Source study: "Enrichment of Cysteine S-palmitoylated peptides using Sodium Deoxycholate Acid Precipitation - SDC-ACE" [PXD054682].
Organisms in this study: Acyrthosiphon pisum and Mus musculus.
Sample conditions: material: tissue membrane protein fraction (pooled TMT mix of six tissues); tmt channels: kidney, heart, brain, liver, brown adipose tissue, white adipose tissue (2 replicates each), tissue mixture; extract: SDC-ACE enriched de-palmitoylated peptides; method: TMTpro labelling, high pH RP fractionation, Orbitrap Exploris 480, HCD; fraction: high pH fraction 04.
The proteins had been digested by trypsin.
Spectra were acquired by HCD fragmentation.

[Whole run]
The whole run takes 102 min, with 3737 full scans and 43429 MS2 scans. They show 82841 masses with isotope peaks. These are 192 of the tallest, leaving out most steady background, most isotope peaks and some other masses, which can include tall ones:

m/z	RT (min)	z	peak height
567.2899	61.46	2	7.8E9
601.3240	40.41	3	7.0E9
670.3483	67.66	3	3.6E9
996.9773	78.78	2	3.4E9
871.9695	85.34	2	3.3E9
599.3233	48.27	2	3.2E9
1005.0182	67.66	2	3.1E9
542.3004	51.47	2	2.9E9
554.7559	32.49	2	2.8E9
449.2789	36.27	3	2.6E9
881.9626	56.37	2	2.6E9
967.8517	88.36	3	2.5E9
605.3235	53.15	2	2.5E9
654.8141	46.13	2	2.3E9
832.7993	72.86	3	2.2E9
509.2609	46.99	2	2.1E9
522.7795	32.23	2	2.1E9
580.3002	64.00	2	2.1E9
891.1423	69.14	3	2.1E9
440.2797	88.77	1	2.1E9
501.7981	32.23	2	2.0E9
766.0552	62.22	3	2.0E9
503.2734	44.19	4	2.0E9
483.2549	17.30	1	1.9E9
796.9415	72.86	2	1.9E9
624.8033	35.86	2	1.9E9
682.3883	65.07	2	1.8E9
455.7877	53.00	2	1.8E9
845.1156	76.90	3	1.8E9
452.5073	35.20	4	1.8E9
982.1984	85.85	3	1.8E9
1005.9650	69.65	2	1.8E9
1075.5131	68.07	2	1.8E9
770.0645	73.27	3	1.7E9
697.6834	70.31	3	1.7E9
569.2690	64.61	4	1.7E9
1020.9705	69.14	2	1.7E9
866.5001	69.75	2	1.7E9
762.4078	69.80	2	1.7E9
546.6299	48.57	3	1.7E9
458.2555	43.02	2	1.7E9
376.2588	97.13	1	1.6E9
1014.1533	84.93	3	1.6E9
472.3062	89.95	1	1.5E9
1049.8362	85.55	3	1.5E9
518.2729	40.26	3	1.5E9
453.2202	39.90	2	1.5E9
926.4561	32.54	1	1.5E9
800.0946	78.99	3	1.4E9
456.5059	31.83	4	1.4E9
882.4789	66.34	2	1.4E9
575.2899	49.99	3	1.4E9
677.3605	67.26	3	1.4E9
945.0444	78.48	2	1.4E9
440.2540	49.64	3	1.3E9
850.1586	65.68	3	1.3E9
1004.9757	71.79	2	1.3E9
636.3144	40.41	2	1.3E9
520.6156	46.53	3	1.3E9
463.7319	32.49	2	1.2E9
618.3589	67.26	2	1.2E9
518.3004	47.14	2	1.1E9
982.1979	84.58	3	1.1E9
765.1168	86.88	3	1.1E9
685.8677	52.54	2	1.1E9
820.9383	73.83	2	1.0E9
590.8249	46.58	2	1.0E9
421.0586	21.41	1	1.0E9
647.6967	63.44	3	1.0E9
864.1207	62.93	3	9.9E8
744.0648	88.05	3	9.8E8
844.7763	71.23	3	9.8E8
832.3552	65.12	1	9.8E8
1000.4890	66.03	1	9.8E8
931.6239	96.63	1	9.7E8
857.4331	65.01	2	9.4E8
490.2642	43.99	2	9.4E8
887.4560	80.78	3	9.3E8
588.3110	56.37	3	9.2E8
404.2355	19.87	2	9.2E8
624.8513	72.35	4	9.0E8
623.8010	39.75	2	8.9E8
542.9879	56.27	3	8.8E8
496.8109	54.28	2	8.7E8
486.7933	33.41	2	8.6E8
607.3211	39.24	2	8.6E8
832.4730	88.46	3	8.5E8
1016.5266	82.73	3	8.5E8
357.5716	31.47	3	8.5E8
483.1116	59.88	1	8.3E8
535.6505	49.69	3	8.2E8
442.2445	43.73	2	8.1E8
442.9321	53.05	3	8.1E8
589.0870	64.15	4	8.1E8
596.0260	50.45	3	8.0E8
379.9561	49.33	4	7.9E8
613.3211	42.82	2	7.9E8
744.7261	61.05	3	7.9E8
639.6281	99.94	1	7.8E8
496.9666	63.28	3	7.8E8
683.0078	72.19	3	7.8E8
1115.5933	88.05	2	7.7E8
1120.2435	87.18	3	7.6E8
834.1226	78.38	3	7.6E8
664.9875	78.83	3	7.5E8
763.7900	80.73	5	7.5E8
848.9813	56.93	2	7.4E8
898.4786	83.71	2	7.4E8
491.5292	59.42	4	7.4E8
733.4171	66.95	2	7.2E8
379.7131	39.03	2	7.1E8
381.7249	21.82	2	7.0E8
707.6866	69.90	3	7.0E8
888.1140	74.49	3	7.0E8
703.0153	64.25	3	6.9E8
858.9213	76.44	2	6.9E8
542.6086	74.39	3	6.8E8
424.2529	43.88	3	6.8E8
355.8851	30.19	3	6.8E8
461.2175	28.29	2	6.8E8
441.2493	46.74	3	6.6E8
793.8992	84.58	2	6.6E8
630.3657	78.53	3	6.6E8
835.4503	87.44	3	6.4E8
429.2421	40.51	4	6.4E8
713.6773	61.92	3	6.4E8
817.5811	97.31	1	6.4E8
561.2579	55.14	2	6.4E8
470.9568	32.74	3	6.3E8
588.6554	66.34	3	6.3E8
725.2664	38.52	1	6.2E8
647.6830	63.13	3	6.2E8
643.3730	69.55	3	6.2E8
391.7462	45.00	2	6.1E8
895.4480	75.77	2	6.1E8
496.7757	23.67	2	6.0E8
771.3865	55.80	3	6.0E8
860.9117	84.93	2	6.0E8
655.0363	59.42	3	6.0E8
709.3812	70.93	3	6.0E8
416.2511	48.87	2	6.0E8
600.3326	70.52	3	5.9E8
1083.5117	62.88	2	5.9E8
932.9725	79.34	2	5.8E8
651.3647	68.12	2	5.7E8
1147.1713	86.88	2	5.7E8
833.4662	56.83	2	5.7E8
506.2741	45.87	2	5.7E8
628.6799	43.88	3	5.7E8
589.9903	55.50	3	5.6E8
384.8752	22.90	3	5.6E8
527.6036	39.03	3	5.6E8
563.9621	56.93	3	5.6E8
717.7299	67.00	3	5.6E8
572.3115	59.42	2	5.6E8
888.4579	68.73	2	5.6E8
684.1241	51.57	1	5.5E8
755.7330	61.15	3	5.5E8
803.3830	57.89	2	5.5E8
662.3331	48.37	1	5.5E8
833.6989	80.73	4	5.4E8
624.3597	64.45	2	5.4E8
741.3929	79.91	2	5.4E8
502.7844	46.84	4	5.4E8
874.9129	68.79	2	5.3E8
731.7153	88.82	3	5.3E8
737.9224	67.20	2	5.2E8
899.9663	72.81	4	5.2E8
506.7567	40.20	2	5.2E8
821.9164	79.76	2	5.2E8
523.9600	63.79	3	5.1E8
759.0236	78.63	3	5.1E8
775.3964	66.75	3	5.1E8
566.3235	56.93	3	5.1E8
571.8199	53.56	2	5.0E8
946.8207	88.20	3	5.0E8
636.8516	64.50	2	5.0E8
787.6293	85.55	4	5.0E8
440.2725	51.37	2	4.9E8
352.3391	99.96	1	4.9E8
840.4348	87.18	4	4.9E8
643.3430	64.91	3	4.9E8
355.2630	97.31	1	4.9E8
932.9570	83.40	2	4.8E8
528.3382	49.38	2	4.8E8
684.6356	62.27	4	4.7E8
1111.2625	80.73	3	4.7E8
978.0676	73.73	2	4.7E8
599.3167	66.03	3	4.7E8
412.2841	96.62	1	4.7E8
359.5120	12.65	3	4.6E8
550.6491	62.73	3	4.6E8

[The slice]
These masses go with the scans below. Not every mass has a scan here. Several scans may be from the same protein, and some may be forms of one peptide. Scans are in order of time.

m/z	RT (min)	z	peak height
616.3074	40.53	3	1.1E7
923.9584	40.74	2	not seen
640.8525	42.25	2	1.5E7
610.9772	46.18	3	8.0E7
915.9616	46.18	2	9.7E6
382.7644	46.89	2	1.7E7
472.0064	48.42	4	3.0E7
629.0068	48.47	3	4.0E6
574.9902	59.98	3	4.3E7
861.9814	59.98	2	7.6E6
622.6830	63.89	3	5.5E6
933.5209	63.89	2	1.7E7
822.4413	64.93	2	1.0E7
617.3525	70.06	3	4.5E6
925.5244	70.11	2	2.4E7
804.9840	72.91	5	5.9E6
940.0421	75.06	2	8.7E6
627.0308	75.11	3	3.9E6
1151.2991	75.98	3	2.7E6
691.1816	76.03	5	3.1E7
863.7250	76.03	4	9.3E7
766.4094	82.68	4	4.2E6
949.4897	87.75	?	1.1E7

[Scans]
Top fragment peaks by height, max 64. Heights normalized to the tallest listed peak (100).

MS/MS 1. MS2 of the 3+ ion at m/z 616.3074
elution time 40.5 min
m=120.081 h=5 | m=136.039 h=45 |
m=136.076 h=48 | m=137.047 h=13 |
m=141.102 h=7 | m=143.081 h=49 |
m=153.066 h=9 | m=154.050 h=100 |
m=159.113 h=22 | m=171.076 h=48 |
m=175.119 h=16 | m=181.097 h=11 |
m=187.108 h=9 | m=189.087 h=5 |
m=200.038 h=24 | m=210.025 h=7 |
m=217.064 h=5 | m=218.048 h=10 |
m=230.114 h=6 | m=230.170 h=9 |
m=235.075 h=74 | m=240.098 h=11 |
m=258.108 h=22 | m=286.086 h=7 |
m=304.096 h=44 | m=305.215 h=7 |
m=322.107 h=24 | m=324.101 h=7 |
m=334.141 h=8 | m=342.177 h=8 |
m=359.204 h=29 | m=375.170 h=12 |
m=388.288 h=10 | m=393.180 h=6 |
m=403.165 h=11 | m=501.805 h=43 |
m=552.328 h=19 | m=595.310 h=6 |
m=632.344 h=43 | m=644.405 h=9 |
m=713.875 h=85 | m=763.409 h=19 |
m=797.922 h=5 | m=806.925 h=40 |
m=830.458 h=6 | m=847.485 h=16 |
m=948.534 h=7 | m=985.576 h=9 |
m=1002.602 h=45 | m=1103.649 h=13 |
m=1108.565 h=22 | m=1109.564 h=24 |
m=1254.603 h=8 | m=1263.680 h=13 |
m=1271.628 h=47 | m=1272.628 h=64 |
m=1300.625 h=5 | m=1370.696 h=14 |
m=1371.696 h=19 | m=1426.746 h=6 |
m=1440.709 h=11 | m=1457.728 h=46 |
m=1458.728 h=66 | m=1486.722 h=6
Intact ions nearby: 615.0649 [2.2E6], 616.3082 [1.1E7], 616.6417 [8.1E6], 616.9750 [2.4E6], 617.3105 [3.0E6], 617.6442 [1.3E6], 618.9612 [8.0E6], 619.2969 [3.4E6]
Marked peaks:
| m/z | ion |
|---|---|
| 136.08 | immonium Y |
| 159.11 | internal-SV-CO |
| 171.08 | b_2-CH4SO |
| 175.12 | y_1 |
| 187.11 | internal-SV |
| 217.06 | b_2-H2O |
| 235.08 | b_2 |
| 258.11 | b_3-CH4SO |
| 304.10 | b_3-H2O |
| 305.22 | whole tag |
| 322.11 | b_3 |
| 324.10 | internal-YC[Carbamidomethyl] |
| 334.14 | internal-M[Oxidation]SV |
| 342.18 | y_3-NH3 |
| 359.20 | y_3 |
| 403.17 | b_4-H2O |
| 501.81 | y_6^2 |
| 552.33 | y_7^2 |
| 632.34 | y_8^2 |
| 644.41 | internal-PNK[TMTpro] |
| 713.88 | y_9^2 |
| 763.41 | y_10^2 |
| 797.92 | y_11-H2O^2 |
| 806.93 | y_11^2 |
| 985.58 | y_6-NH3 |
| 1002.60 | y_6 |
| 1103.65 | y_7 |
| 1263.68 | y_8 |
| 1426.75 | y_9 |
Rank 1: SM[Oxidation]SVYC[Carbamidomethyl]TPNK[TMTpro]PSR - 0.99

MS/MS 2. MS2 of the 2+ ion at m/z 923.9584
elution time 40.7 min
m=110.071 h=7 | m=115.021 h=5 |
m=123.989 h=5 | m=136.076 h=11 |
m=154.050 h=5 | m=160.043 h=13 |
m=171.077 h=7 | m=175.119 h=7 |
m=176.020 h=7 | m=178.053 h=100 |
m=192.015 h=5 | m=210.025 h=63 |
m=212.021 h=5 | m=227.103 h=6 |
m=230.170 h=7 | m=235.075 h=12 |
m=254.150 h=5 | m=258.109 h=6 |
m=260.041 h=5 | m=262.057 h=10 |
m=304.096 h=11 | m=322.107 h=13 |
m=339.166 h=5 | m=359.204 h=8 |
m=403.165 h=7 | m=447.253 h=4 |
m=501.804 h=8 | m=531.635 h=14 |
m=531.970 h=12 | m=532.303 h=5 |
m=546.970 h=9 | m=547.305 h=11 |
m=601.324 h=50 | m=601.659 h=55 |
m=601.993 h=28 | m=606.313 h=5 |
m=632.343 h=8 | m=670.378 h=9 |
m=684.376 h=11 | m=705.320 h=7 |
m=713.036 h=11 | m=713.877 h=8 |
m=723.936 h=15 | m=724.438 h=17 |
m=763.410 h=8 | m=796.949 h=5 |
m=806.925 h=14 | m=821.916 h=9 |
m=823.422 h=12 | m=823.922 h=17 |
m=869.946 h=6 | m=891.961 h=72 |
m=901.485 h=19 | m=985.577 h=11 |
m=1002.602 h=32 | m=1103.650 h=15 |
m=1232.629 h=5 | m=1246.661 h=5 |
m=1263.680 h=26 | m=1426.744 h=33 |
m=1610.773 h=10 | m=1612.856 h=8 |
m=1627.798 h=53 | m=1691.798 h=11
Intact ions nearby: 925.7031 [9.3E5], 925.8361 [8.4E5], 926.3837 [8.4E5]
The same neutral mass as scan 1, in a different charge state and at about the same time. Recurring here: scan 1's y_6^2, y_7, y_8, y_8^2, y_9, y_9^2, y_10^2 and y_11^2.
Marked peaks:
| m/z | ion |
|---|---|
| 136.08 | immonium Y |
| 171.08 | b_2-CH4SO |
| 175.12 | y_1 |
| 235.08 | b_2 |
| 258.11 | b_3-CH4SO |
| 304.10 | b_3-H2O |
| 322.11 | b_3 |
| 359.20 | y_3 |
| 403.17 | b_4-H2O |
| 501.80 | y_6^2 |
| 632.34 | y_8^2 |
| 713.88 | y_9^2 |
| 763.41 | y_10^2 |
| 806.93 | y_11^2 |
| 891.96 | parent-CH4SO^2 |
| 985.58 | y_6-NH3 |
| 1002.60 | y_6 |
| 1103.65 | y_7 |
| 1246.66 | y_8-NH3 |
| 1263.68 | y_8 |
| 1426.74 | y_9 |
| 1612.86 | y_11 |
Rank 1: SM[Oxidation]SVYC[Carbamidomethyl]TPNK[TMTpro]PSR - 0.99

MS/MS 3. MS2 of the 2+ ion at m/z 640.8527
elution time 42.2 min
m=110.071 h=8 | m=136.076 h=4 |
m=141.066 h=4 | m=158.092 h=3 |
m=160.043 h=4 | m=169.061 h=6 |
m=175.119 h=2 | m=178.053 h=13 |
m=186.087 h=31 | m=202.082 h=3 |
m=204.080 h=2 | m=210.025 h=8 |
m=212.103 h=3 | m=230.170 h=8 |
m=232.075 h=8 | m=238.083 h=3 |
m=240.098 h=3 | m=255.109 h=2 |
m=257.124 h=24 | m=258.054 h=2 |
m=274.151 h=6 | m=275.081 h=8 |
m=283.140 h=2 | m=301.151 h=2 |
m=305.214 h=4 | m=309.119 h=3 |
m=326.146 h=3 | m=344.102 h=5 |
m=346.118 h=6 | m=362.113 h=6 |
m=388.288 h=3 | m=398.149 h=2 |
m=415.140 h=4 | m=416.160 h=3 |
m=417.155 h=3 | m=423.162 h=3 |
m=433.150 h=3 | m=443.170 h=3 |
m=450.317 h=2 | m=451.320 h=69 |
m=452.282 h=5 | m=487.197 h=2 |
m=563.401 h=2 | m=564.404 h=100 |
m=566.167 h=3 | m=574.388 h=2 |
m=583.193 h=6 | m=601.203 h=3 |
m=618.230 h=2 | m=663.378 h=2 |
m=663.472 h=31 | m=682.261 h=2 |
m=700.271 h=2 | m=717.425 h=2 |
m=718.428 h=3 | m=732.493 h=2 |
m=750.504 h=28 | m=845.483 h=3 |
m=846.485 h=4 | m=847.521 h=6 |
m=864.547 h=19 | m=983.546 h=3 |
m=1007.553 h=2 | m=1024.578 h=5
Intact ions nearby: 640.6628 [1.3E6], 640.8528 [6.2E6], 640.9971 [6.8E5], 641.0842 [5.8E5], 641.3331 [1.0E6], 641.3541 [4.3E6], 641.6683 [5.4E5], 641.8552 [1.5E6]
Marked peaks:
| m/z | ion |
|---|---|
| 158.09 | a_2 |
| 169.06 | b_2-NH3 |
| 186.09 | b_2 |
| 202.08 | internal-NS |
| 204.08 | internal-AC[Carbamidomethyl]-CO |
| 232.08 | internal-AC[Carbamidomethyl] |
| 240.10 | b_3-NH3 |
| 257.12 | b_3 |
| 275.08 | internal-C[Carbamidomethyl]N |
| 283.14 | internal-NSV-H2O |
| 301.15 | internal-NSV |
| 305.21 | whole tag |
| 344.10 | internal-C[Carbamidomethyl]NS-H2O |
| 346.12 | internal-NAC[Carbamidomethyl] |
| 362.11 | internal-C[Carbamidomethyl]NS |
| 417.16 | b_4 |
| 433.15 | internal-AC[Carbamidomethyl]NS |
| 451.32 | y_1 |
| 564.40 | y_2 |
| 601.20 | b_6-NH3 |
| 618.23 | b_6 |
| 663.47 | y_3 |
| 700.27 | b_7-NH3 |
| 732.49 | y_4-H2O |
| 750.50 | y_4 |
| 847.52 | y_5-NH3 |
| 864.55 | y_5 |
| 1007.55 | y_6-NH3 |
| 1024.58 | y_6 |
Rank 1: ANAC[Carbamidomethyl]NSVIK[TMTpro] - 0.99

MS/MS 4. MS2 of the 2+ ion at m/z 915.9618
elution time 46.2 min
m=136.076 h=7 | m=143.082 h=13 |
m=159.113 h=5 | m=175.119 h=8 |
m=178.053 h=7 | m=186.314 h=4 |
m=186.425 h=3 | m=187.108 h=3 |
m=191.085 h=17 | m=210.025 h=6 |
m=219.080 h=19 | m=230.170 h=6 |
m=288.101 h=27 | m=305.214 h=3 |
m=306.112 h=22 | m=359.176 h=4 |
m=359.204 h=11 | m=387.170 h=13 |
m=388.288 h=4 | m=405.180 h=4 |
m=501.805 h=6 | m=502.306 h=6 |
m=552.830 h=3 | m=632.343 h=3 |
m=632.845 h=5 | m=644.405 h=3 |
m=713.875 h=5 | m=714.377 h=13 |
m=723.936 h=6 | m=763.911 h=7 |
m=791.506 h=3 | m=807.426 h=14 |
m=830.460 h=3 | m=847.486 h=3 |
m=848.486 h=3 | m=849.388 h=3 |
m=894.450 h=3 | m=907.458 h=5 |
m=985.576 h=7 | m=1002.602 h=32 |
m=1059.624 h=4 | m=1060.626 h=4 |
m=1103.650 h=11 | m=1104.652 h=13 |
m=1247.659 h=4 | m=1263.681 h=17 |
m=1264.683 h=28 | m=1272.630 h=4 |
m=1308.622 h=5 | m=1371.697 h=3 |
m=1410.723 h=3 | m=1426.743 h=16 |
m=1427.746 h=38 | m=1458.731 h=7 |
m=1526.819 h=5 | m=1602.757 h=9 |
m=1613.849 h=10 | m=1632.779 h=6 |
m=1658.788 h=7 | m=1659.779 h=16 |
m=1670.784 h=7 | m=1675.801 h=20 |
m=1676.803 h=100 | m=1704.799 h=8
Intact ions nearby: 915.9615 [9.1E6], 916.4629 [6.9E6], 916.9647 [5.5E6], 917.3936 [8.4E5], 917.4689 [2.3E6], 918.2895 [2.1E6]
Against scan 1, this peptide measures about 15.99 Da lighter. Recurring here: that scan's y_3, y_6, y_6^2, y_7, y_8, y_8^2, y_9 and y_9^2. Moved by the same mass: scan 1's b_2 to 219.08, b_3 to 306.11.
Marked peaks:
| m/z | ion |
|---|---|
| 136.08 | immonium Y |
| 175.12 | y_1 |
| 191.09 | a_2 |
| 219.08 | b_2 |
| 288.10 | b_3-H2O |
| 305.21 | whole tag |
| 306.11 | b_3 |
| 359.20 | y_3 |
| 387.17 | b_4-H2O |
| 405.18 | b_4 |
| 501.81 | y_6^2 |
| 502.31 | y_6^2 13C |
| 632.34 | y_8^2 |
| 644.41 | internal-PNK[TMTpro] |
| 713.88 | y_9^2 |
| 791.51 | y_4 |
| 985.58 | y_6-NH3 |
| 1002.60 | y_6 |
| 1103.65 | y_7 |
| 1104.65 | y_7 13C |
| 1263.68 | y_8 |
| 1426.74 | y_9 |
Rank 1: SMSVYC[Carbamidomethyl]TPNK[TMTpro]PSR - 0.99

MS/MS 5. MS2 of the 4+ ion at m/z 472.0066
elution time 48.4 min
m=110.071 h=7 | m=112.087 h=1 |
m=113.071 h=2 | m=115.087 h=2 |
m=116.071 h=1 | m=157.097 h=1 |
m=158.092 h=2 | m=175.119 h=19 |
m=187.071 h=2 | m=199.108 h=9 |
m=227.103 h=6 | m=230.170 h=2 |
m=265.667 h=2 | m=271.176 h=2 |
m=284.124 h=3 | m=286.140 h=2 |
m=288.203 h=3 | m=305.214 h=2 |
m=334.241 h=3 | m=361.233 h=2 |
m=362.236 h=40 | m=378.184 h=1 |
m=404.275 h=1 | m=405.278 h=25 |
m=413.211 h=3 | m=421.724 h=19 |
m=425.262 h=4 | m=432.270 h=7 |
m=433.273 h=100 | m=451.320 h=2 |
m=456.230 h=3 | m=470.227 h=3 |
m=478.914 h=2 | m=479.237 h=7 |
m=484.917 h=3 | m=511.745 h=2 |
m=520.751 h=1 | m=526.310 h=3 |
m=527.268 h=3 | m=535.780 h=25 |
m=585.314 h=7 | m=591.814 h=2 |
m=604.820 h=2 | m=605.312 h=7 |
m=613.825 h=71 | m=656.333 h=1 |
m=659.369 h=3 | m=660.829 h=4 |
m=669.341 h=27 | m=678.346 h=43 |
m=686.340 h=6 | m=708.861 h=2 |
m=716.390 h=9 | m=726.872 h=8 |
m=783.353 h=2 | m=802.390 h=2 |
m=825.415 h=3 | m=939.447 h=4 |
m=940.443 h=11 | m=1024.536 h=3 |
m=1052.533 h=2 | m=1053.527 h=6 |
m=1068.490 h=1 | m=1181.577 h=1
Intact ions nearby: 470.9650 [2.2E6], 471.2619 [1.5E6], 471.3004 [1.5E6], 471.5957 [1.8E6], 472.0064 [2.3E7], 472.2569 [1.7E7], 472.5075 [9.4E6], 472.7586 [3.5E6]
Marked peaks:
| m/z | ion |
|---|---|
| 110.07 | immonium H |
| 112.09 | immonium R-NH3 |
| 157.10 | internal-GV |
| 158.09 | y_1-NH3 |
| 175.12 | y_1 |
| 187.07 | internal-EG |
| 199.11 | internal-PE-CO |
| 227.10 | internal-PE |
| 271.18 | y_2-NH3 |
| 284.12 | internal-PEG |
| 286.14 | internal-EGV |
| 288.20 | y_2 |
| 305.21 | whole tag |
| 334.24 | a_1 |
| 362.24 | b_1 |
| 405.28 | a_2 |
| 413.21 | y_6-NH3^2 |
| 421.72 | y_6^2 |
| 425.26 | y_3 |
| 433.27 | b_2 |
| 479.24 | y_7^2 |
| 484.92 | y_12^3 |
| 526.31 | y_4 |
| 527.27 | y_8-NH3^2 |
| 535.78 | y_8^2 |
| 585.31 | y_9^2 |
| 604.82 | y_10-H2O^2 |
| 605.31 | y_10-NH3^2 |
| 613.83 | y_10^2 |
| 659.37 | b_4 |
| 669.34 | y_11-H2O^2 |
| 678.35 | y_11^2 |
| 686.34 | y_5 |
| 716.39 | b_5 |
| 726.87 | y_12^2 |
| 825.42 | y_6-NH3 |
| 940.44 | y_7-NH3 |
| 1052.53 | y_8-H2O |
| 1053.53 | y_8-NH3 |
Rank 1: [TMTpro]-GAPEGVIDRC[Carbamidomethyl]THIR - 0.99

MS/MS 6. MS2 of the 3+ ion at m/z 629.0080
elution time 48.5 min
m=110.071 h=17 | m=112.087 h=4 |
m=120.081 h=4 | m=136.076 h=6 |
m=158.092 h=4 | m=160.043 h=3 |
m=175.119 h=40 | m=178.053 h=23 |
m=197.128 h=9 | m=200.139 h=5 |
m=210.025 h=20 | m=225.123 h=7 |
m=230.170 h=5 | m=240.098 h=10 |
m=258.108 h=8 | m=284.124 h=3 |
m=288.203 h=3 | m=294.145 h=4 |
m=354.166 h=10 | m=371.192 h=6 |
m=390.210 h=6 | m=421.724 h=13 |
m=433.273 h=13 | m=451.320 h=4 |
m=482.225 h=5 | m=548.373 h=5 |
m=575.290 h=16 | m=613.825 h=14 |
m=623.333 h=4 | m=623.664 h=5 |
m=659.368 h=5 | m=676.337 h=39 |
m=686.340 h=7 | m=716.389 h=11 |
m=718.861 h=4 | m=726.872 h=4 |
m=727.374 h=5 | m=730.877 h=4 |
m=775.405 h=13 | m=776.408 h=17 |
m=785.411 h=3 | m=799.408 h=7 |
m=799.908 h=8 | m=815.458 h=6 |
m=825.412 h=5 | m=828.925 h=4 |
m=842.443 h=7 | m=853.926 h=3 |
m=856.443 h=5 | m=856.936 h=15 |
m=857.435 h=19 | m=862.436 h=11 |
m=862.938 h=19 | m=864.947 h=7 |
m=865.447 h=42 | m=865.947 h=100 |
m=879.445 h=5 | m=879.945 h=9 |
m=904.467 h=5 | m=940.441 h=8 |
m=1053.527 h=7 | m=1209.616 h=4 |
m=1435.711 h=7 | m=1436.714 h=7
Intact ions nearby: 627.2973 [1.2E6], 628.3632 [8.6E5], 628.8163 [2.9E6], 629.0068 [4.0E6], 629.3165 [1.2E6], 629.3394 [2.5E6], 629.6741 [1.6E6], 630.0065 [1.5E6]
Same neutral mass as scan 5, at another charge and at about the same time. Shared peaks include that scan's b_4, b_5, y_1, y_2, y_5, y_6^2, y_10^2 and y_12^2.
Marked peaks:
| m/z | ion |
|---|---|
| 110.07 | immonium H |
| 112.09 | immonium R-NH3 |
| 158.09 | y_1-NH3 |
| 175.12 | y_1 |
| 284.12 | internal-PEG |
| 288.20 | y_2 |
| 421.72 | y_6^2 |
| 433.27 | b_2 |
| 613.83 | y_10^2 |
| 623.33 | parent-NH3^3 |
| 623.66 | parent-NH3^3 13C |
| 659.37 | b_4 |
| 686.34 | y_5 |
| 716.39 | b_5 |
| 726.87 | y_12^2 |
| 727.37 | y_12^2 13C |
| 730.88 | b_11^2 |
| 799.41 | b_12^2 |
| 799.91 | b_12^2 13C |
| 815.46 | b_6 |
| 825.41 | y_6-NH3 |
| 842.44 | y_6 |
| 940.44 | y_7-NH3 |
| 1053.53 | y_8-NH3 |
| 1209.62 | y_10-NH3 |
| 1435.71 | y_12-NH3 |
| 1436.71 | y_12-NH3 13C |
Rank 1: [TMTpro]-GAPEGVIDRC[Carbamidomethyl]THIR - 0.99

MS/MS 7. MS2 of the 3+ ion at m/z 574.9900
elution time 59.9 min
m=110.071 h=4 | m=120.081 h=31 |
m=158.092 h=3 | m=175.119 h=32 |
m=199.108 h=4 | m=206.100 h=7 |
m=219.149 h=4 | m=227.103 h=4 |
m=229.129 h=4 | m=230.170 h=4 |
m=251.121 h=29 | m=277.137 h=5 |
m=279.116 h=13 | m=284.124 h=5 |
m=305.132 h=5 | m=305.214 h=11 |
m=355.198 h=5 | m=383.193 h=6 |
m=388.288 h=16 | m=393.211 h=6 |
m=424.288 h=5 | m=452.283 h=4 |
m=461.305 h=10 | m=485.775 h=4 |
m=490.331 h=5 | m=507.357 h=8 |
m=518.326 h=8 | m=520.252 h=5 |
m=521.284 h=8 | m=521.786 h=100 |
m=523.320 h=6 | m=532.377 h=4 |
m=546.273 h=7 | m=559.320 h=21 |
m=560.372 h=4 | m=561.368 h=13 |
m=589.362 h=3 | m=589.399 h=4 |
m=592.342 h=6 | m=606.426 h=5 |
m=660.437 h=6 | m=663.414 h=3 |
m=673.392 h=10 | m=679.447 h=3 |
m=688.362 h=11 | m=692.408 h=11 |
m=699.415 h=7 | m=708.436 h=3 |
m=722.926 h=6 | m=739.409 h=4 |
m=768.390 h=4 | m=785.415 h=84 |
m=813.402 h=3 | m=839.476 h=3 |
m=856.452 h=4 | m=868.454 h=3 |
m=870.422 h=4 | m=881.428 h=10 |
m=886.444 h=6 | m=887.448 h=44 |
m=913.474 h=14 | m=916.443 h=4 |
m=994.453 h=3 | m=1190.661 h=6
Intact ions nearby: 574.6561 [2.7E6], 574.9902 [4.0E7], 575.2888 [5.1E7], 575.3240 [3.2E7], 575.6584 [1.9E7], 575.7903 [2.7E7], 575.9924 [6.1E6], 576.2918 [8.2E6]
Marked peaks:
| m/z | ion |
|---|---|
| 120.08 | immonium F |
| 158.09 | y_1-NH3 |
| 175.12 | y_1 |
| 251.12 | a_2 |
| 279.12 | b_2 |
| 284.12 | internal-PEG |
| 305.21 | whole tag |
| 383.19 | internal-PEGV |
| 393.21 | y_7^2 |
| 559.32 | y_5 |
| 561.37 | internal-K[TMTpro]GA |
| 589.40 | internal-VK[TMTpro]G |
| 660.44 | internal-VK[TMTpro]GA |
| 673.39 | y_10^2 |
| 679.45 | internal-FVK[TMTpro] |
| 688.36 | y_6 |
| 722.93 | y_11^2 |
| 768.39 | y_7-NH3 |
| 785.42 | y_7 |
| 856.45 | y_8 |
| 913.47 | y_9 |
Rank 1: MFVK[TMTpro]GAPEGVIDR - 0.99

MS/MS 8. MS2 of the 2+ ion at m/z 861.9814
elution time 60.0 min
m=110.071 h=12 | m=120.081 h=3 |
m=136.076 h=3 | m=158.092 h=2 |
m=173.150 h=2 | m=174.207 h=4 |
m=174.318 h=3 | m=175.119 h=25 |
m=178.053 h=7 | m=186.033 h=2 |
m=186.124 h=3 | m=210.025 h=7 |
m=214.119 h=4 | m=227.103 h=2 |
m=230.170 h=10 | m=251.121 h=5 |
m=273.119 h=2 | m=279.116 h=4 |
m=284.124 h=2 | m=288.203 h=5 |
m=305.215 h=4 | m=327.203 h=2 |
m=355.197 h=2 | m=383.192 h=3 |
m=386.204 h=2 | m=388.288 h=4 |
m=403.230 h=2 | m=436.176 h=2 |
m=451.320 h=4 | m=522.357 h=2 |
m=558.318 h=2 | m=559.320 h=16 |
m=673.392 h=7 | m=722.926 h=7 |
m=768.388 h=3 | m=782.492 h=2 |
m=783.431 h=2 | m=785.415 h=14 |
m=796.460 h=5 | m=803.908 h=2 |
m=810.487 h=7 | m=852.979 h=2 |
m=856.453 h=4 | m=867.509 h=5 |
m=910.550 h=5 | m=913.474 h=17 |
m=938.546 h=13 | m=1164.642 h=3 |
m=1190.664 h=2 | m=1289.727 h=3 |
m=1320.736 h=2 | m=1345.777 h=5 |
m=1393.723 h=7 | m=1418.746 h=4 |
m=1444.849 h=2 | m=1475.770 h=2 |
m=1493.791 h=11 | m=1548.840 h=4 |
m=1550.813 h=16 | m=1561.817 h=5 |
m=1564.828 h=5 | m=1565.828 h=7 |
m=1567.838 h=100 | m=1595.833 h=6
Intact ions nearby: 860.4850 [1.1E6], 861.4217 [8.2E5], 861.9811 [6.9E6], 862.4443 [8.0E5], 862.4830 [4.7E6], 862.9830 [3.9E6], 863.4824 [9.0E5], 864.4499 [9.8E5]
The same neutral mass as scan 7, at another charge and at about the same time. Shared peaks include that scan's b_2, y_1, y_5, y_7, y_8, y_9, y_10^2 and y_11^2.
Marked peaks:
| m/z | ion |
|---|---|
| 120.08 | immonium F |
| 158.09 | y_1-NH3 |
| 175.12 | y_1 |
| 251.12 | a_2 |
| 273.12 | y_2-NH3 |
| 279.12 | b_2 |
| 284.12 | internal-PEG |
| 305.22 | whole tag |
| 383.19 | internal-PEGV |
| 386.20 | y_3-NH3 |
| 403.23 | y_3 |
| 559.32 | y_5 |
| 673.39 | y_10^2 |
| 722.93 | y_11^2 |
| 768.39 | y_7-NH3 |
| 782.49 | a_4 |
| 785.42 | y_7 |
| 796.46 | y_12^2 |
| 810.49 | b_4 |
| 852.98 | parent-H2O^2 |
| 856.45 | y_8 |
| 867.51 | b_5 |
| 910.55 | a_6 |
| 913.47 | y_9 |
| 938.55 | b_6 |
| 1164.64 | b_8 |
| 1320.74 | b_10 |
| 1345.78 | y_10 |
| 1444.85 | y_11 |
| 1548.84 | b_12 |
Rank 1: MFVK[TMTpro]GAPEGVIDR - 0.99

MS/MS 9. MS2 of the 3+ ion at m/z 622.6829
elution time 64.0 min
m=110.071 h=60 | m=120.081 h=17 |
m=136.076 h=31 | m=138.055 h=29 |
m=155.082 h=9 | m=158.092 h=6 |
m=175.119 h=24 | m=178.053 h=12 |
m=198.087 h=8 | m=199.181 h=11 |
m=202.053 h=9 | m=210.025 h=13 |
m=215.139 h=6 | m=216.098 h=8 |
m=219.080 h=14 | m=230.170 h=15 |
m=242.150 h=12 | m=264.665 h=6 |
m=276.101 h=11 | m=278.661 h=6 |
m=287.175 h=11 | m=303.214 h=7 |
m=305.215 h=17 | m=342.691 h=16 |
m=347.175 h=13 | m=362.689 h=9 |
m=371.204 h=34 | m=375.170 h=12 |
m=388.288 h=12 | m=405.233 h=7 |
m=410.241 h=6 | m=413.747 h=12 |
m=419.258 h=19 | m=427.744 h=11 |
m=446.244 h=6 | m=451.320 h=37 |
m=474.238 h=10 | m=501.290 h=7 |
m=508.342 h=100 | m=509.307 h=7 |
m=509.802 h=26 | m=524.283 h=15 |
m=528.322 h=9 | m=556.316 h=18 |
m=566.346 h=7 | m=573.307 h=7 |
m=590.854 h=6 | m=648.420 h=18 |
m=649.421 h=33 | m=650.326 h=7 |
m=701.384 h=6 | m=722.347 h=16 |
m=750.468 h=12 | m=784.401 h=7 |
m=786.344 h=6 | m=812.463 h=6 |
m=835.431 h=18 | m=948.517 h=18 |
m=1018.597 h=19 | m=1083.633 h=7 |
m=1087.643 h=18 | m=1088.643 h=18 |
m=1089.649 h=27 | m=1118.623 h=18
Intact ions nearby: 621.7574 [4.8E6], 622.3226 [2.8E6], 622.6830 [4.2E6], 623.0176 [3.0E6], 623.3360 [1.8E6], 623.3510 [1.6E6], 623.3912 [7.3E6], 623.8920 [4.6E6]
Marked peaks:
| m/z | ion |
|---|---|
| 155.08 | b_2-CH4SO |
| 219.08 | b_2 |
| 276.10 | b_3 |
| 305.22 | whole tag |
| 347.18 | a_4 |
| 375.17 | b_4 |
| 410.24 | b_5-CH4SO |
| 446.24 | a_5 |
| 451.32 | y_1 |
| 474.24 | b_5 |
| 508.34 | y_2 |
| 509.31 | b_6-CH4SO |
| 573.31 | b_6 |
| 750.47 | y_4 |
| 784.40 | b_9-H2O |
Rank 1: AM[Oxidation]GVVVATGVNTEIGK[TMTpro] - 0.99

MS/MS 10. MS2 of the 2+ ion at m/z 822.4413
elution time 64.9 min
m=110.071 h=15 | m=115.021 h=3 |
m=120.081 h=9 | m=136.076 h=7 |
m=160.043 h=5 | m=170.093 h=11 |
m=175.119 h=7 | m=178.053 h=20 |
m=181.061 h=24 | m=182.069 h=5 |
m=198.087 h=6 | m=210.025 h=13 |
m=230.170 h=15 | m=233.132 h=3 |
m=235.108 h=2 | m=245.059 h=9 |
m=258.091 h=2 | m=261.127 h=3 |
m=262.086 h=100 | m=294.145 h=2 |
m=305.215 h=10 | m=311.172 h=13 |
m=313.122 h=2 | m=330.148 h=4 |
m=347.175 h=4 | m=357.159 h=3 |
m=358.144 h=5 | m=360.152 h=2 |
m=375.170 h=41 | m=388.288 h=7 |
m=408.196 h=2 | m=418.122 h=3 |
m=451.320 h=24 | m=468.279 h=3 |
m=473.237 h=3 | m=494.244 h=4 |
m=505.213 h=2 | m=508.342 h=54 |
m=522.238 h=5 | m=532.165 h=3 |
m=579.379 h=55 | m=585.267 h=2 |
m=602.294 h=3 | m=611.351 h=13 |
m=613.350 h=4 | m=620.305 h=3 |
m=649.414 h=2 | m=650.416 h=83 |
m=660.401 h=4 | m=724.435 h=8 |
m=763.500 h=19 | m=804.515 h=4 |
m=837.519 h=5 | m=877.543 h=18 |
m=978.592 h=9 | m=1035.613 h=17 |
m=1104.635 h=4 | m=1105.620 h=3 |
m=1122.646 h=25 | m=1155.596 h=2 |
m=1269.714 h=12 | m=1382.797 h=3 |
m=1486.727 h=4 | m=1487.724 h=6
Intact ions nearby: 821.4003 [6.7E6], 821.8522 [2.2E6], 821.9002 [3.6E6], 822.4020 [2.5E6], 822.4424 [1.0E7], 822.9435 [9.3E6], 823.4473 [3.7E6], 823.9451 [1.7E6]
Marked peaks:
| m/z | ion |
|---|---|
| 120.08 | immonium F |
| 198.09 | b_2-CH4SO |
| 233.13 | internal-M[Oxidation]L-CO |
| 235.11 | internal-FS |
| 245.06 | b_2-NH3 |
| 261.13 | internal-M[Oxidation]L |
| 262.09 | b_2 |
| 305.22 | whole tag |
| 311.17 | b_3-CH4SO |
| 347.18 | a_3 |
| 357.16 | b_3-H2O |
| 358.14 | b_3-NH3 |
| 360.15 | internal-SGTN |
| 375.17 | b_3 |
| 408.20 | internal-M[Oxidation]LF |
| 451.32 | y_1 |
| 494.24 | a_4 |
| 505.21 | b_4-NH3 |
| 508.34 | y_2 |
| 522.24 | b_4 |
| 579.38 | y_3 |
| 602.29 | b_6-CH4SO |
| 650.42 | y_4 |
| 763.50 | y_5 |
| 877.54 | y_6 |
| 978.59 | y_7 |
| 1035.61 | y_8 |
| 1104.64 | y_9-H2O |
| 1105.62 | y_9-NH3 |
| 1122.65 | y_9 |
| 1269.71 | y_10 |
| 1382.80 | y_11 |
Rank 1: NM[Oxidation]LFSGTNIAAGK[TMTpro] - 0.99

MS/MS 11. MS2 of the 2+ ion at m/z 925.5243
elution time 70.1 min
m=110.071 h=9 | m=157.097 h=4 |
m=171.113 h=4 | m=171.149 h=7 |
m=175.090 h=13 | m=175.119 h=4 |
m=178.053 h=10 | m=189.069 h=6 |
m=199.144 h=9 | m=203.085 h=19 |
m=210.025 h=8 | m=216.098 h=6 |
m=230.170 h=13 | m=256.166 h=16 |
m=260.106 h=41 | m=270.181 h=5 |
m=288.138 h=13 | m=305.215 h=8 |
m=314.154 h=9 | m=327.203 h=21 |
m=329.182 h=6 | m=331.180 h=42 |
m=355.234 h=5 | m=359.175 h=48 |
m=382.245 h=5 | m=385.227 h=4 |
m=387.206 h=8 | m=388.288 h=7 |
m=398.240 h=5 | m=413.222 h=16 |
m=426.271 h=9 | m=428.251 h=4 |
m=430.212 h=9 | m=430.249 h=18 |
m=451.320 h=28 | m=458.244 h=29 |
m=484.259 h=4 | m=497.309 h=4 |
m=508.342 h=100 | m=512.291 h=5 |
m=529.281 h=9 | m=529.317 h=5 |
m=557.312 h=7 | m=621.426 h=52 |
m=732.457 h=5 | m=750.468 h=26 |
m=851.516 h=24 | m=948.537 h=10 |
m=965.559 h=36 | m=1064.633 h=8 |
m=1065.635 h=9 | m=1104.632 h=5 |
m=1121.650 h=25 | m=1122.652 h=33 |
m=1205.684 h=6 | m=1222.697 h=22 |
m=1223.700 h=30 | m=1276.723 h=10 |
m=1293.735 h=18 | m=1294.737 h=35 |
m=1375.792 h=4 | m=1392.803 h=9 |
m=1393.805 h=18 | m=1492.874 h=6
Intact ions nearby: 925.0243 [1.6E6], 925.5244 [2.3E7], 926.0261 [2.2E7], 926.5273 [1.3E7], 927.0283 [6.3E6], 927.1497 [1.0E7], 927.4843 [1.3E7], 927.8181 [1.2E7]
Against scan 9, this peptide measures about 15.99 Da lighter. Recurring here: that scan's y_1, y_2 and y_4. Shifted by that mass: that scan's b_2 to 203.09, b_3 to 260.11, b_4 to 359.18, b_5 to 458.24, b_6 to 557.31.
Marked peaks:
| m/z | ion |
|---|---|
| 157.10 | internal-GV |
| 171.11 | internal-VA |
| 171.15 | internal-VV-CO |
| 175.09 | a_2 |
| 189.07 | internal-MG |
| 199.14 | internal-VV |
| 203.09 | b_2 |
| 216.10 | internal-NT |
| 256.17 | internal-GVV |
| 260.11 | b_3 |
| 270.18 | internal-VVA |
| 288.14 | internal-MGV |
| 305.22 | whole tag |
| 329.18 | internal-VATG |
| 331.18 | a_4 |
| 355.23 | internal-GVVV |
| 359.18 | b_4 |
| 387.21 | internal-MGVV |
| 430.25 | a_5 |
| 451.32 | y_1 |
| 458.24 | b_5 |
| 508.34 | y_2 |
| 529.32 | a_6 |
| 557.31 | b_6 |
| 621.43 | y_3 |
| 732.46 | y_4-H2O |
| 750.47 | y_4 |
| 851.52 | y_5 |
| 948.54 | y_6-NH3 |
| 965.56 | y_6 |
| 1064.63 | y_7 |
| 1065.64 | y_7 13C |
| 1104.63 | y_8-NH3 |
| 1121.65 | y_8 |
| 1122.65 | y_8 13C |
| 1222.70 | y_9 |
| 1223.70 | y_9 13C |
| 1293.74 | y_10 |
| 1392.80 | y_11 |
Rank 1: AMGVVVATGVNTEIGK[TMTpro] - 0.99

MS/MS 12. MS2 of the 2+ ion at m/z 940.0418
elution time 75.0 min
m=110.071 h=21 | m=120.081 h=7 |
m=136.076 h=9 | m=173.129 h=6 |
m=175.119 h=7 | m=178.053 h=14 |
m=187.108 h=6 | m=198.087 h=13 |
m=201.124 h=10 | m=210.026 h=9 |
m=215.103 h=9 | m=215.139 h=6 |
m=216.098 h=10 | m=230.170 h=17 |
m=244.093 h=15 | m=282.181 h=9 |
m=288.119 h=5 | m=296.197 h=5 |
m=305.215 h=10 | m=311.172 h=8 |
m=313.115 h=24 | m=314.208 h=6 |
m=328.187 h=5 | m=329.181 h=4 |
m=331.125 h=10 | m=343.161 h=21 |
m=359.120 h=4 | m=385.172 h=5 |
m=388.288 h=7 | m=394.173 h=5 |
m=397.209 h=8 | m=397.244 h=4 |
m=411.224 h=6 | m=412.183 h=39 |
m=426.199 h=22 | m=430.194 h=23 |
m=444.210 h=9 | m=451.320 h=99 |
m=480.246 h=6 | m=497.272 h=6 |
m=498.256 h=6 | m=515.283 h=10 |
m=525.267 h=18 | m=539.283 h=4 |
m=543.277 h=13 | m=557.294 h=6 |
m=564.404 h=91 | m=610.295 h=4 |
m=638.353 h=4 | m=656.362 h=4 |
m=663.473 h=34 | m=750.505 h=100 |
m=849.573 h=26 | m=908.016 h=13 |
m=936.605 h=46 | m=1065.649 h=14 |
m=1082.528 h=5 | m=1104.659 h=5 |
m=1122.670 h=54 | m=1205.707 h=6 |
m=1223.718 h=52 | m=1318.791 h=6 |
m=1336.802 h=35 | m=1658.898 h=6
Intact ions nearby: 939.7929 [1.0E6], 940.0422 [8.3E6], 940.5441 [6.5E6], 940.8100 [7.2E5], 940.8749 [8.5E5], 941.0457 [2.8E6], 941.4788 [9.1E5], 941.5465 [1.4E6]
Marked peaks:
| m/z | ion |
|---|---|
| 173.13 | internal-SI-CO |
| 187.11 | a_2 |
| 198.09 | internal-QS-H2O |
| 201.12 | internal-SI |
| 215.10 | b_2 |
| 215.14 | internal-LT |
| 216.10 | internal-QS |
| 244.09 | internal-DQ |
| 288.12 | internal-TGE |
| 296.20 | internal-SIL-H2O |
| 305.22 | whole tag |
| 311.17 | internal-QSI-H2O |
| 313.12 | internal-DQS-H2O |
| 314.21 | internal-SIL |
| 329.18 | internal-QSI |
| 331.13 | internal-DQS |
| 343.16 | b_3 |
| 412.18 | b_4-H2O |
| 430.19 | b_4 |
| 444.21 | internal-DQSI |
| 451.32 | y_1 |
| 515.28 | a_5 |
| 525.27 | b_5-H2O |
| 543.28 | b_5 |
| 564.40 | y_2 |
| 638.35 | b_6-H2O |
| 656.36 | b_6 |
| 663.47 | y_3 |
| 750.51 | y_4 |
| 849.57 | y_5 |
| 936.61 | y_6 |
| 1065.65 | y_7 |
| 1104.66 | y_8-H2O |
| 1122.67 | y_8 |
| 1205.71 | y_9-H2O |
| 1223.72 | y_9 |
| 1318.79 | y_10-H2O |
| 1336.80 | y_10 |
Rank 1: VDQSILTGESVSVIK[TMTpro] - 0.99

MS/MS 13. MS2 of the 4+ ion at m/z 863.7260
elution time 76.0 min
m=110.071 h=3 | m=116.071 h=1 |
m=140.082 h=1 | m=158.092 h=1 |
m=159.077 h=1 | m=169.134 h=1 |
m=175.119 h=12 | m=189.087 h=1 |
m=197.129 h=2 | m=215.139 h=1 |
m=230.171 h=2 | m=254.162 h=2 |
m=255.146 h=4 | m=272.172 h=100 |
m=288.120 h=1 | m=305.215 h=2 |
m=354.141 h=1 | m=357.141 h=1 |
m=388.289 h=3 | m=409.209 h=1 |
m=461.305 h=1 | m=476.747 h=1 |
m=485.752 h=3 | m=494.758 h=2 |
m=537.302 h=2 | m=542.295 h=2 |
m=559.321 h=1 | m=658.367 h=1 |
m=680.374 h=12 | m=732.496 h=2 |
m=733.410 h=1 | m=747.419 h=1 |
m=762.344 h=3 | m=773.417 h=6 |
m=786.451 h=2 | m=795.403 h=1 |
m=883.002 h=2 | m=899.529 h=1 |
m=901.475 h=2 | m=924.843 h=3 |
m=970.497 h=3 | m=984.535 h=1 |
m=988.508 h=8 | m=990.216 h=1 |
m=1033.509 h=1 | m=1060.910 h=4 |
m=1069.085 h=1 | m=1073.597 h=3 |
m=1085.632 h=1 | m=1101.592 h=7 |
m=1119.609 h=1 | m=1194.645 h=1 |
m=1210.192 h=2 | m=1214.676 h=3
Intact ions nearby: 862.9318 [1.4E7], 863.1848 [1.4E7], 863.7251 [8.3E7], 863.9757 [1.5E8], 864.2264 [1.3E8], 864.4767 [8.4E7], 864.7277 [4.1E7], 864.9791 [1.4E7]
Marked peaks:
| m/z | ion |
|---|---|
| 110.07 | immonium H |
| 158.09 | y_1-NH3 |
| 159.08 | internal-TG |
| 169.13 | internal-PV-CO |
| 175.12 | y_1 |
| 189.09 | b_2 |
| 197.13 | internal-PV |
| 215.14 | internal-TL |
| 254.16 | y_2-H2O |
| 255.15 | y_2-NH3 |
| 272.17 | y_2 |
| 288.12 | internal-TGE |
| 305.22 | whole tag |
| 354.14 | internal-HTD |
| 409.21 | internal-DPVP |
| 485.75 | b_9-H2O^2 |
| 494.76 | b_9^2 |
| 542.30 | b_5-NH3 |
| 559.32 | b_5 |
| 658.37 | b_12^2 |
| 680.37 | y_6 |
| 732.50 | internal-SVIK[TMTpro] |
| 733.41 | y_10^2 |
| 773.42 | b_7 |
| 795.40 | y_7 |
| 883.00 | y_13^2 |
| 901.48 | b_8 |
| 924.84 | b_23^3 |
| 970.50 | b_9-H2O |
| 988.51 | b_9 |
| 990.22 | b_25^3 |
| 1033.51 | y_9 |
| 1060.91 | b_27^3 |
| 1069.09 | y_17^2 |
| 1073.60 | a_10 |
| 1101.59 | b_10 |
| 1119.61 | y_18^2 |
| 1210.19 | b_20^2 |
| 1214.68 | b_11 |
Rank 1: STTLRVDQSILTGESVSVIK[TMTpro]HTDPVPDPR - 0.99

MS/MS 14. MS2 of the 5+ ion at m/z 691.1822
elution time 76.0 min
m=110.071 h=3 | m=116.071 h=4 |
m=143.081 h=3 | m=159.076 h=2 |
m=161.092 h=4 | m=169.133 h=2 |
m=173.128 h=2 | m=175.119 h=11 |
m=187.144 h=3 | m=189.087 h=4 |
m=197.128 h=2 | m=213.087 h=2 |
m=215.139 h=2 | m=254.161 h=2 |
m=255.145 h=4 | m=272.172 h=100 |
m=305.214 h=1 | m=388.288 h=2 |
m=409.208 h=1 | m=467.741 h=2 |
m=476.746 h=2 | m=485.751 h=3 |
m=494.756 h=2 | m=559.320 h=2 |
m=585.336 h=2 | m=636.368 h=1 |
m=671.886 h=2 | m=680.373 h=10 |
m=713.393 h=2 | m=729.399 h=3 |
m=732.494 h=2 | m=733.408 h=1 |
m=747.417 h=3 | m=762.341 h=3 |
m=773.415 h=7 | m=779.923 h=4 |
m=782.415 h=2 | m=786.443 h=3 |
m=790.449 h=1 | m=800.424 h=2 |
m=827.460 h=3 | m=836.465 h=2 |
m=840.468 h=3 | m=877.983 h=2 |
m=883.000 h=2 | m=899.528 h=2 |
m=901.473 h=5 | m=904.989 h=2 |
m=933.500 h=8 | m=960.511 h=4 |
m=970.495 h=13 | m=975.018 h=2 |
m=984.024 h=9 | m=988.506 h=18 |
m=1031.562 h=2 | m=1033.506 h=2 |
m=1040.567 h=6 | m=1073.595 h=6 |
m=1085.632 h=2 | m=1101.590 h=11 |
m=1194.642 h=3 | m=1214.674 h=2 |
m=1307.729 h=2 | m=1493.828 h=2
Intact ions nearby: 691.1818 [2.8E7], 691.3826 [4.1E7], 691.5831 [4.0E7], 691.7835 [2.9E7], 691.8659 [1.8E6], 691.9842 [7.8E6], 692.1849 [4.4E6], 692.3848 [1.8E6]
Same neutral mass as scan 13, in a different charge state and at about the same time. The peaks in common include scan 13's b_10, b_11, y_1, y_2, y_6, y_9, y_10^2 and y_13^2.
Marked peaks:
| m/z | ion |
|---|---|
| 110.07 | immonium H |
| 159.08 | internal-TG |
| 161.09 | a_2 |
| 169.13 | internal-PV-CO |
| 175.12 | y_1 |
| 187.14 | internal-TL-CO |
| 189.09 | b_2 |
| 197.13 | internal-PV |
| 213.09 | internal-DP |
| 215.14 | internal-TL |
| 254.16 | y_2-H2O |
| 255.15 | y_2-NH3 |
| 272.17 | y_2 |
| 305.21 | whole tag |
| 409.21 | internal-DPVP |
| 485.75 | b_9-H2O^2 |
| 494.76 | b_9^2 |
| 559.32 | b_5 |
| 680.37 | y_6 |
| 732.49 | internal-SVIK[TMTpro] |
| 733.41 | y_10^2 |
| 773.42 | b_7 |
| 786.44 | internal-K[TMTpro]HTD |
| 883.00 | y_13^2 |
| 901.47 | b_8 |
| 960.51 | a_9 |
| 970.50 | b_9-H2O |
| 988.51 | b_9 |
| 1031.56 | y_16-H2O^2 |
| 1033.51 | y_9 |
| 1040.57 | y_16^2 |
| 1073.60 | a_10 |
| 1101.59 | b_10 |
| 1214.67 | b_11 |
Rank 1: STTLRVDQSILTGESVSVIK[TMTpro]HTDPVPDPR - 0.99

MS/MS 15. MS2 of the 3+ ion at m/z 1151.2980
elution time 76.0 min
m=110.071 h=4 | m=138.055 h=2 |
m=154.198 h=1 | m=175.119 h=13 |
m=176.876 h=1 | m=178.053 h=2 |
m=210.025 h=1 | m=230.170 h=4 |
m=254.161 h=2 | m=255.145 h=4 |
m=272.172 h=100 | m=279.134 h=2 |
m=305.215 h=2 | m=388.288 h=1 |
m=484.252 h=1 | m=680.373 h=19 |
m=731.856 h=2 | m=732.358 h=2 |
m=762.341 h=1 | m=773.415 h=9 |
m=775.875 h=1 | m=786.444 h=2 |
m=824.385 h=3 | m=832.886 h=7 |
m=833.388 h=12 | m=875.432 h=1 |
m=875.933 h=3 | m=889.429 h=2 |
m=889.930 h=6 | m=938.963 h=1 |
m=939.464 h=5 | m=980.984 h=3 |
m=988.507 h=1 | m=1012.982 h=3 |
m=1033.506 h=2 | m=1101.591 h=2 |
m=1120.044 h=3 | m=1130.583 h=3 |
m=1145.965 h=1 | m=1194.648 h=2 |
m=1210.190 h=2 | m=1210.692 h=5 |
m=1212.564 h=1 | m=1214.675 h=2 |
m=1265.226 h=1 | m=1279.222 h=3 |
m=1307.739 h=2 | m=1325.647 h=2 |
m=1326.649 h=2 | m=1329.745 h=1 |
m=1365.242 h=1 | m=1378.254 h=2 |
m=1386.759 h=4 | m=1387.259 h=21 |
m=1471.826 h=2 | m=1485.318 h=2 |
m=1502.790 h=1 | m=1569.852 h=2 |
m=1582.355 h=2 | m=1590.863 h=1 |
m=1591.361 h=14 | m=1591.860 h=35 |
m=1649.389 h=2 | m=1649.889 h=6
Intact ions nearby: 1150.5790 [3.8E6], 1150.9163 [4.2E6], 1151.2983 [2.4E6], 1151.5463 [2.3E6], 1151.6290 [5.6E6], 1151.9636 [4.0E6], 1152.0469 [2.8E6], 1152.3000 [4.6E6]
Same neutral mass as scan 14, in a different charge state and at about the same time. Recurring here: that scan's b_7, b_9, b_10, b_11, y_1, y_2, y_6 and y_9.
Marked peaks:
| m/z | ion |
|---|---|
| 110.07 | immonium H |
| 175.12 | y_1 |
| 254.16 | y_2-H2O |
| 255.15 | y_2-NH3 |
| 272.17 | y_2 |
| 305.22 | whole tag |
| 484.25 | y_4 |
| 680.37 | y_6 |
| 773.42 | b_7 |
| 786.44 | internal-K[TMTpro]HTD |
| 988.51 | b_9 |
| 1033.51 | y_9 |
| 1101.59 | b_10 |
| 1210.19 | b_20^2 |
| 1214.68 | b_11 |
| 1378.25 | b_23-NH3^2 |
| 1386.76 | b_23^2 |
| 1582.36 | b_27-NH3^2 |
| 1590.86 | b_27^2 |
Rank 1: STTLRVDQSILTGESVSVIK[TMTpro]HTDPVPDPR - 0.90

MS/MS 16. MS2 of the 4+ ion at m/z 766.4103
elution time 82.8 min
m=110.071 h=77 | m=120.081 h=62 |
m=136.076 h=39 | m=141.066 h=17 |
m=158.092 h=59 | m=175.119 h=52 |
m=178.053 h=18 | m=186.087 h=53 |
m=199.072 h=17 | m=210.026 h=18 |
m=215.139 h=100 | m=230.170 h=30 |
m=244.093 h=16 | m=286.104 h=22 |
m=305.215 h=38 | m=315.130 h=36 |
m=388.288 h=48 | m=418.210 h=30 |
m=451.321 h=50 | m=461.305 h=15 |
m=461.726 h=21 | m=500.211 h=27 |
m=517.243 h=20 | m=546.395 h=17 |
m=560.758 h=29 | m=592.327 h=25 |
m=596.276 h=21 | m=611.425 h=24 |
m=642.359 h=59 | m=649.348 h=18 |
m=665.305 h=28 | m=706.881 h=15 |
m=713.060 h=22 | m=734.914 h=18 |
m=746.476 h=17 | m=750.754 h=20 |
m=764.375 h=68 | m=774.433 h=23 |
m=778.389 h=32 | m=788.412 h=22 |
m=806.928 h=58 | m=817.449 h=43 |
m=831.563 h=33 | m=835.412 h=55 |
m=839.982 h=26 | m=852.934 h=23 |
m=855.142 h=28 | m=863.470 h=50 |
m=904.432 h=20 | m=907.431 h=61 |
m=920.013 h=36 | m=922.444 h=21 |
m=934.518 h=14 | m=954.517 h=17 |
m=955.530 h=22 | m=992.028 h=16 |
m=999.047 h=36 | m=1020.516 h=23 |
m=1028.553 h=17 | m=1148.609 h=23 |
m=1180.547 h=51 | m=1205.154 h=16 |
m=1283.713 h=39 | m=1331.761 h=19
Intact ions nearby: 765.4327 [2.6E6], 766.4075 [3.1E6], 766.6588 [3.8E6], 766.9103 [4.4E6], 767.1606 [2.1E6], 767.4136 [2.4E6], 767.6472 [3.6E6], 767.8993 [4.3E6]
Marked peaks:
| m/z | ion |
|---|---|
| 136.08 | immonium Y |
| 158.09 | a_2 |
| 175.12 | y_1 |
| 186.09 | b_2 |
| 305.22 | whole tag |
| 315.13 | b_3 |
| 500.21 | b_5 |
| 642.36 | y_8^2 |
| 706.88 | y_9^2 |
| 713.06 | y_12^3 |
| 746.48 | internal-EALK[TMTpro] |
| 750.75 | y_13^3 |
| 774.43 | y_14^3 |
| 788.41 | y_10^2 |
| 817.45 | y_15^3 |
| 852.93 | y_11^2 |
| 855.14 | y_16^3 |
| 1283.71 | y_8 |
Rank 1: NAENAIEALK[TMTpro]EYEPEMGK[TMTpro]VYR - 0.99

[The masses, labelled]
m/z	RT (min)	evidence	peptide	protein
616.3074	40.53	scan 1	SM[Oxidation]SVYC[Carbamidomethyl]TPNK[TMTpro]PSR	Atp2a2
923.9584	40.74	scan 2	SM[Oxidation]SVYC[Carbamidomethyl]TPNK[TMTpro]PSR	Atp2a2
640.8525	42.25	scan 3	ANAC[Carbamidomethyl]NSVIK[TMTpro]	Atp2a2
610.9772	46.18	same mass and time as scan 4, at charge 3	SMSVYC[Carbamidomethyl]TPNK[TMTpro]PSR	Atp2a2
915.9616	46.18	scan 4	SMSVYC[Carbamidomethyl]TPNK[TMTpro]PSR	Atp2a2
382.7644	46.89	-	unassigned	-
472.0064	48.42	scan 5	[TMTpro]-GAPEGVIDRC[Carbamidomethyl]THIR	Atp2a2
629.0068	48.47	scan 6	[TMTpro]-GAPEGVIDRC[Carbamidomethyl]THIR	Atp2a2
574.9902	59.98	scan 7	MFVK[TMTpro]GAPEGVIDR	Atp2a2 (or a close relative)
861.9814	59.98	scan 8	MFVK[TMTpro]GAPEGVIDR	Atp2a2 (or a close relative)
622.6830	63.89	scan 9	AM[Oxidation]GVVVATGVNTEIGK[TMTpro]	Atp2a2
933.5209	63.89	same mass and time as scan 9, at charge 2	AM[Oxidation]GVVVATGVNTEIGK[TMTpro]	Atp2a2
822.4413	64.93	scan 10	NM[Oxidation]LFSGTNIAAGK[TMTpro]	Atp2a2 (or a close relative)
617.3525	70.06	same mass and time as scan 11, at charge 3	AMGVVVATGVNTEIGK[TMTpro]	Atp2a2
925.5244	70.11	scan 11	AMGVVVATGVNTEIGK[TMTpro]	Atp2a2
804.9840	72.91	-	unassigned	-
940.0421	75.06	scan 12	VDQSILTGESVSVIK[TMTpro]	Atp2a2 (or a close relative)
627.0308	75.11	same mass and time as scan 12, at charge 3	VDQSILTGESVSVIK[TMTpro]	Atp2a2 (or a close relative)
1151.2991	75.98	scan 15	STTLRVDQSILTGESVSVIK[TMTpro]HTDPVPDPR	Atp2a2 (or a close relative)
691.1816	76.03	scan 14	STTLRVDQSILTGESVSVIK[TMTpro]HTDPVPDPR	Atp2a2 (or a close relative)
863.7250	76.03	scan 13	STTLRVDQSILTGESVSVIK[TMTpro]HTDPVPDPR	Atp2a2 (or a close relative)
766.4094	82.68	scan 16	NAENAIEALK[TMTpro]EYEPEMGK[TMTpro]VYR	Atp2a2 (or a close relative)
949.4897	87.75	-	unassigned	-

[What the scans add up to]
- Scans 1, 2, 3, 4, 5, 6, 7, 8, 9, 10, 11, 12, 13, 14, 15 and 16: 9 peptides of Sarcoplasmic/endoplasmic reticulum calcium ATPase 2 (Atp2a2, O55143). These scans cover residues 111-131, 170-198, 206-234, 468-476, 493-505 and 511-528 of its 1044 residues. 5 of the peptides could also come from a close relative.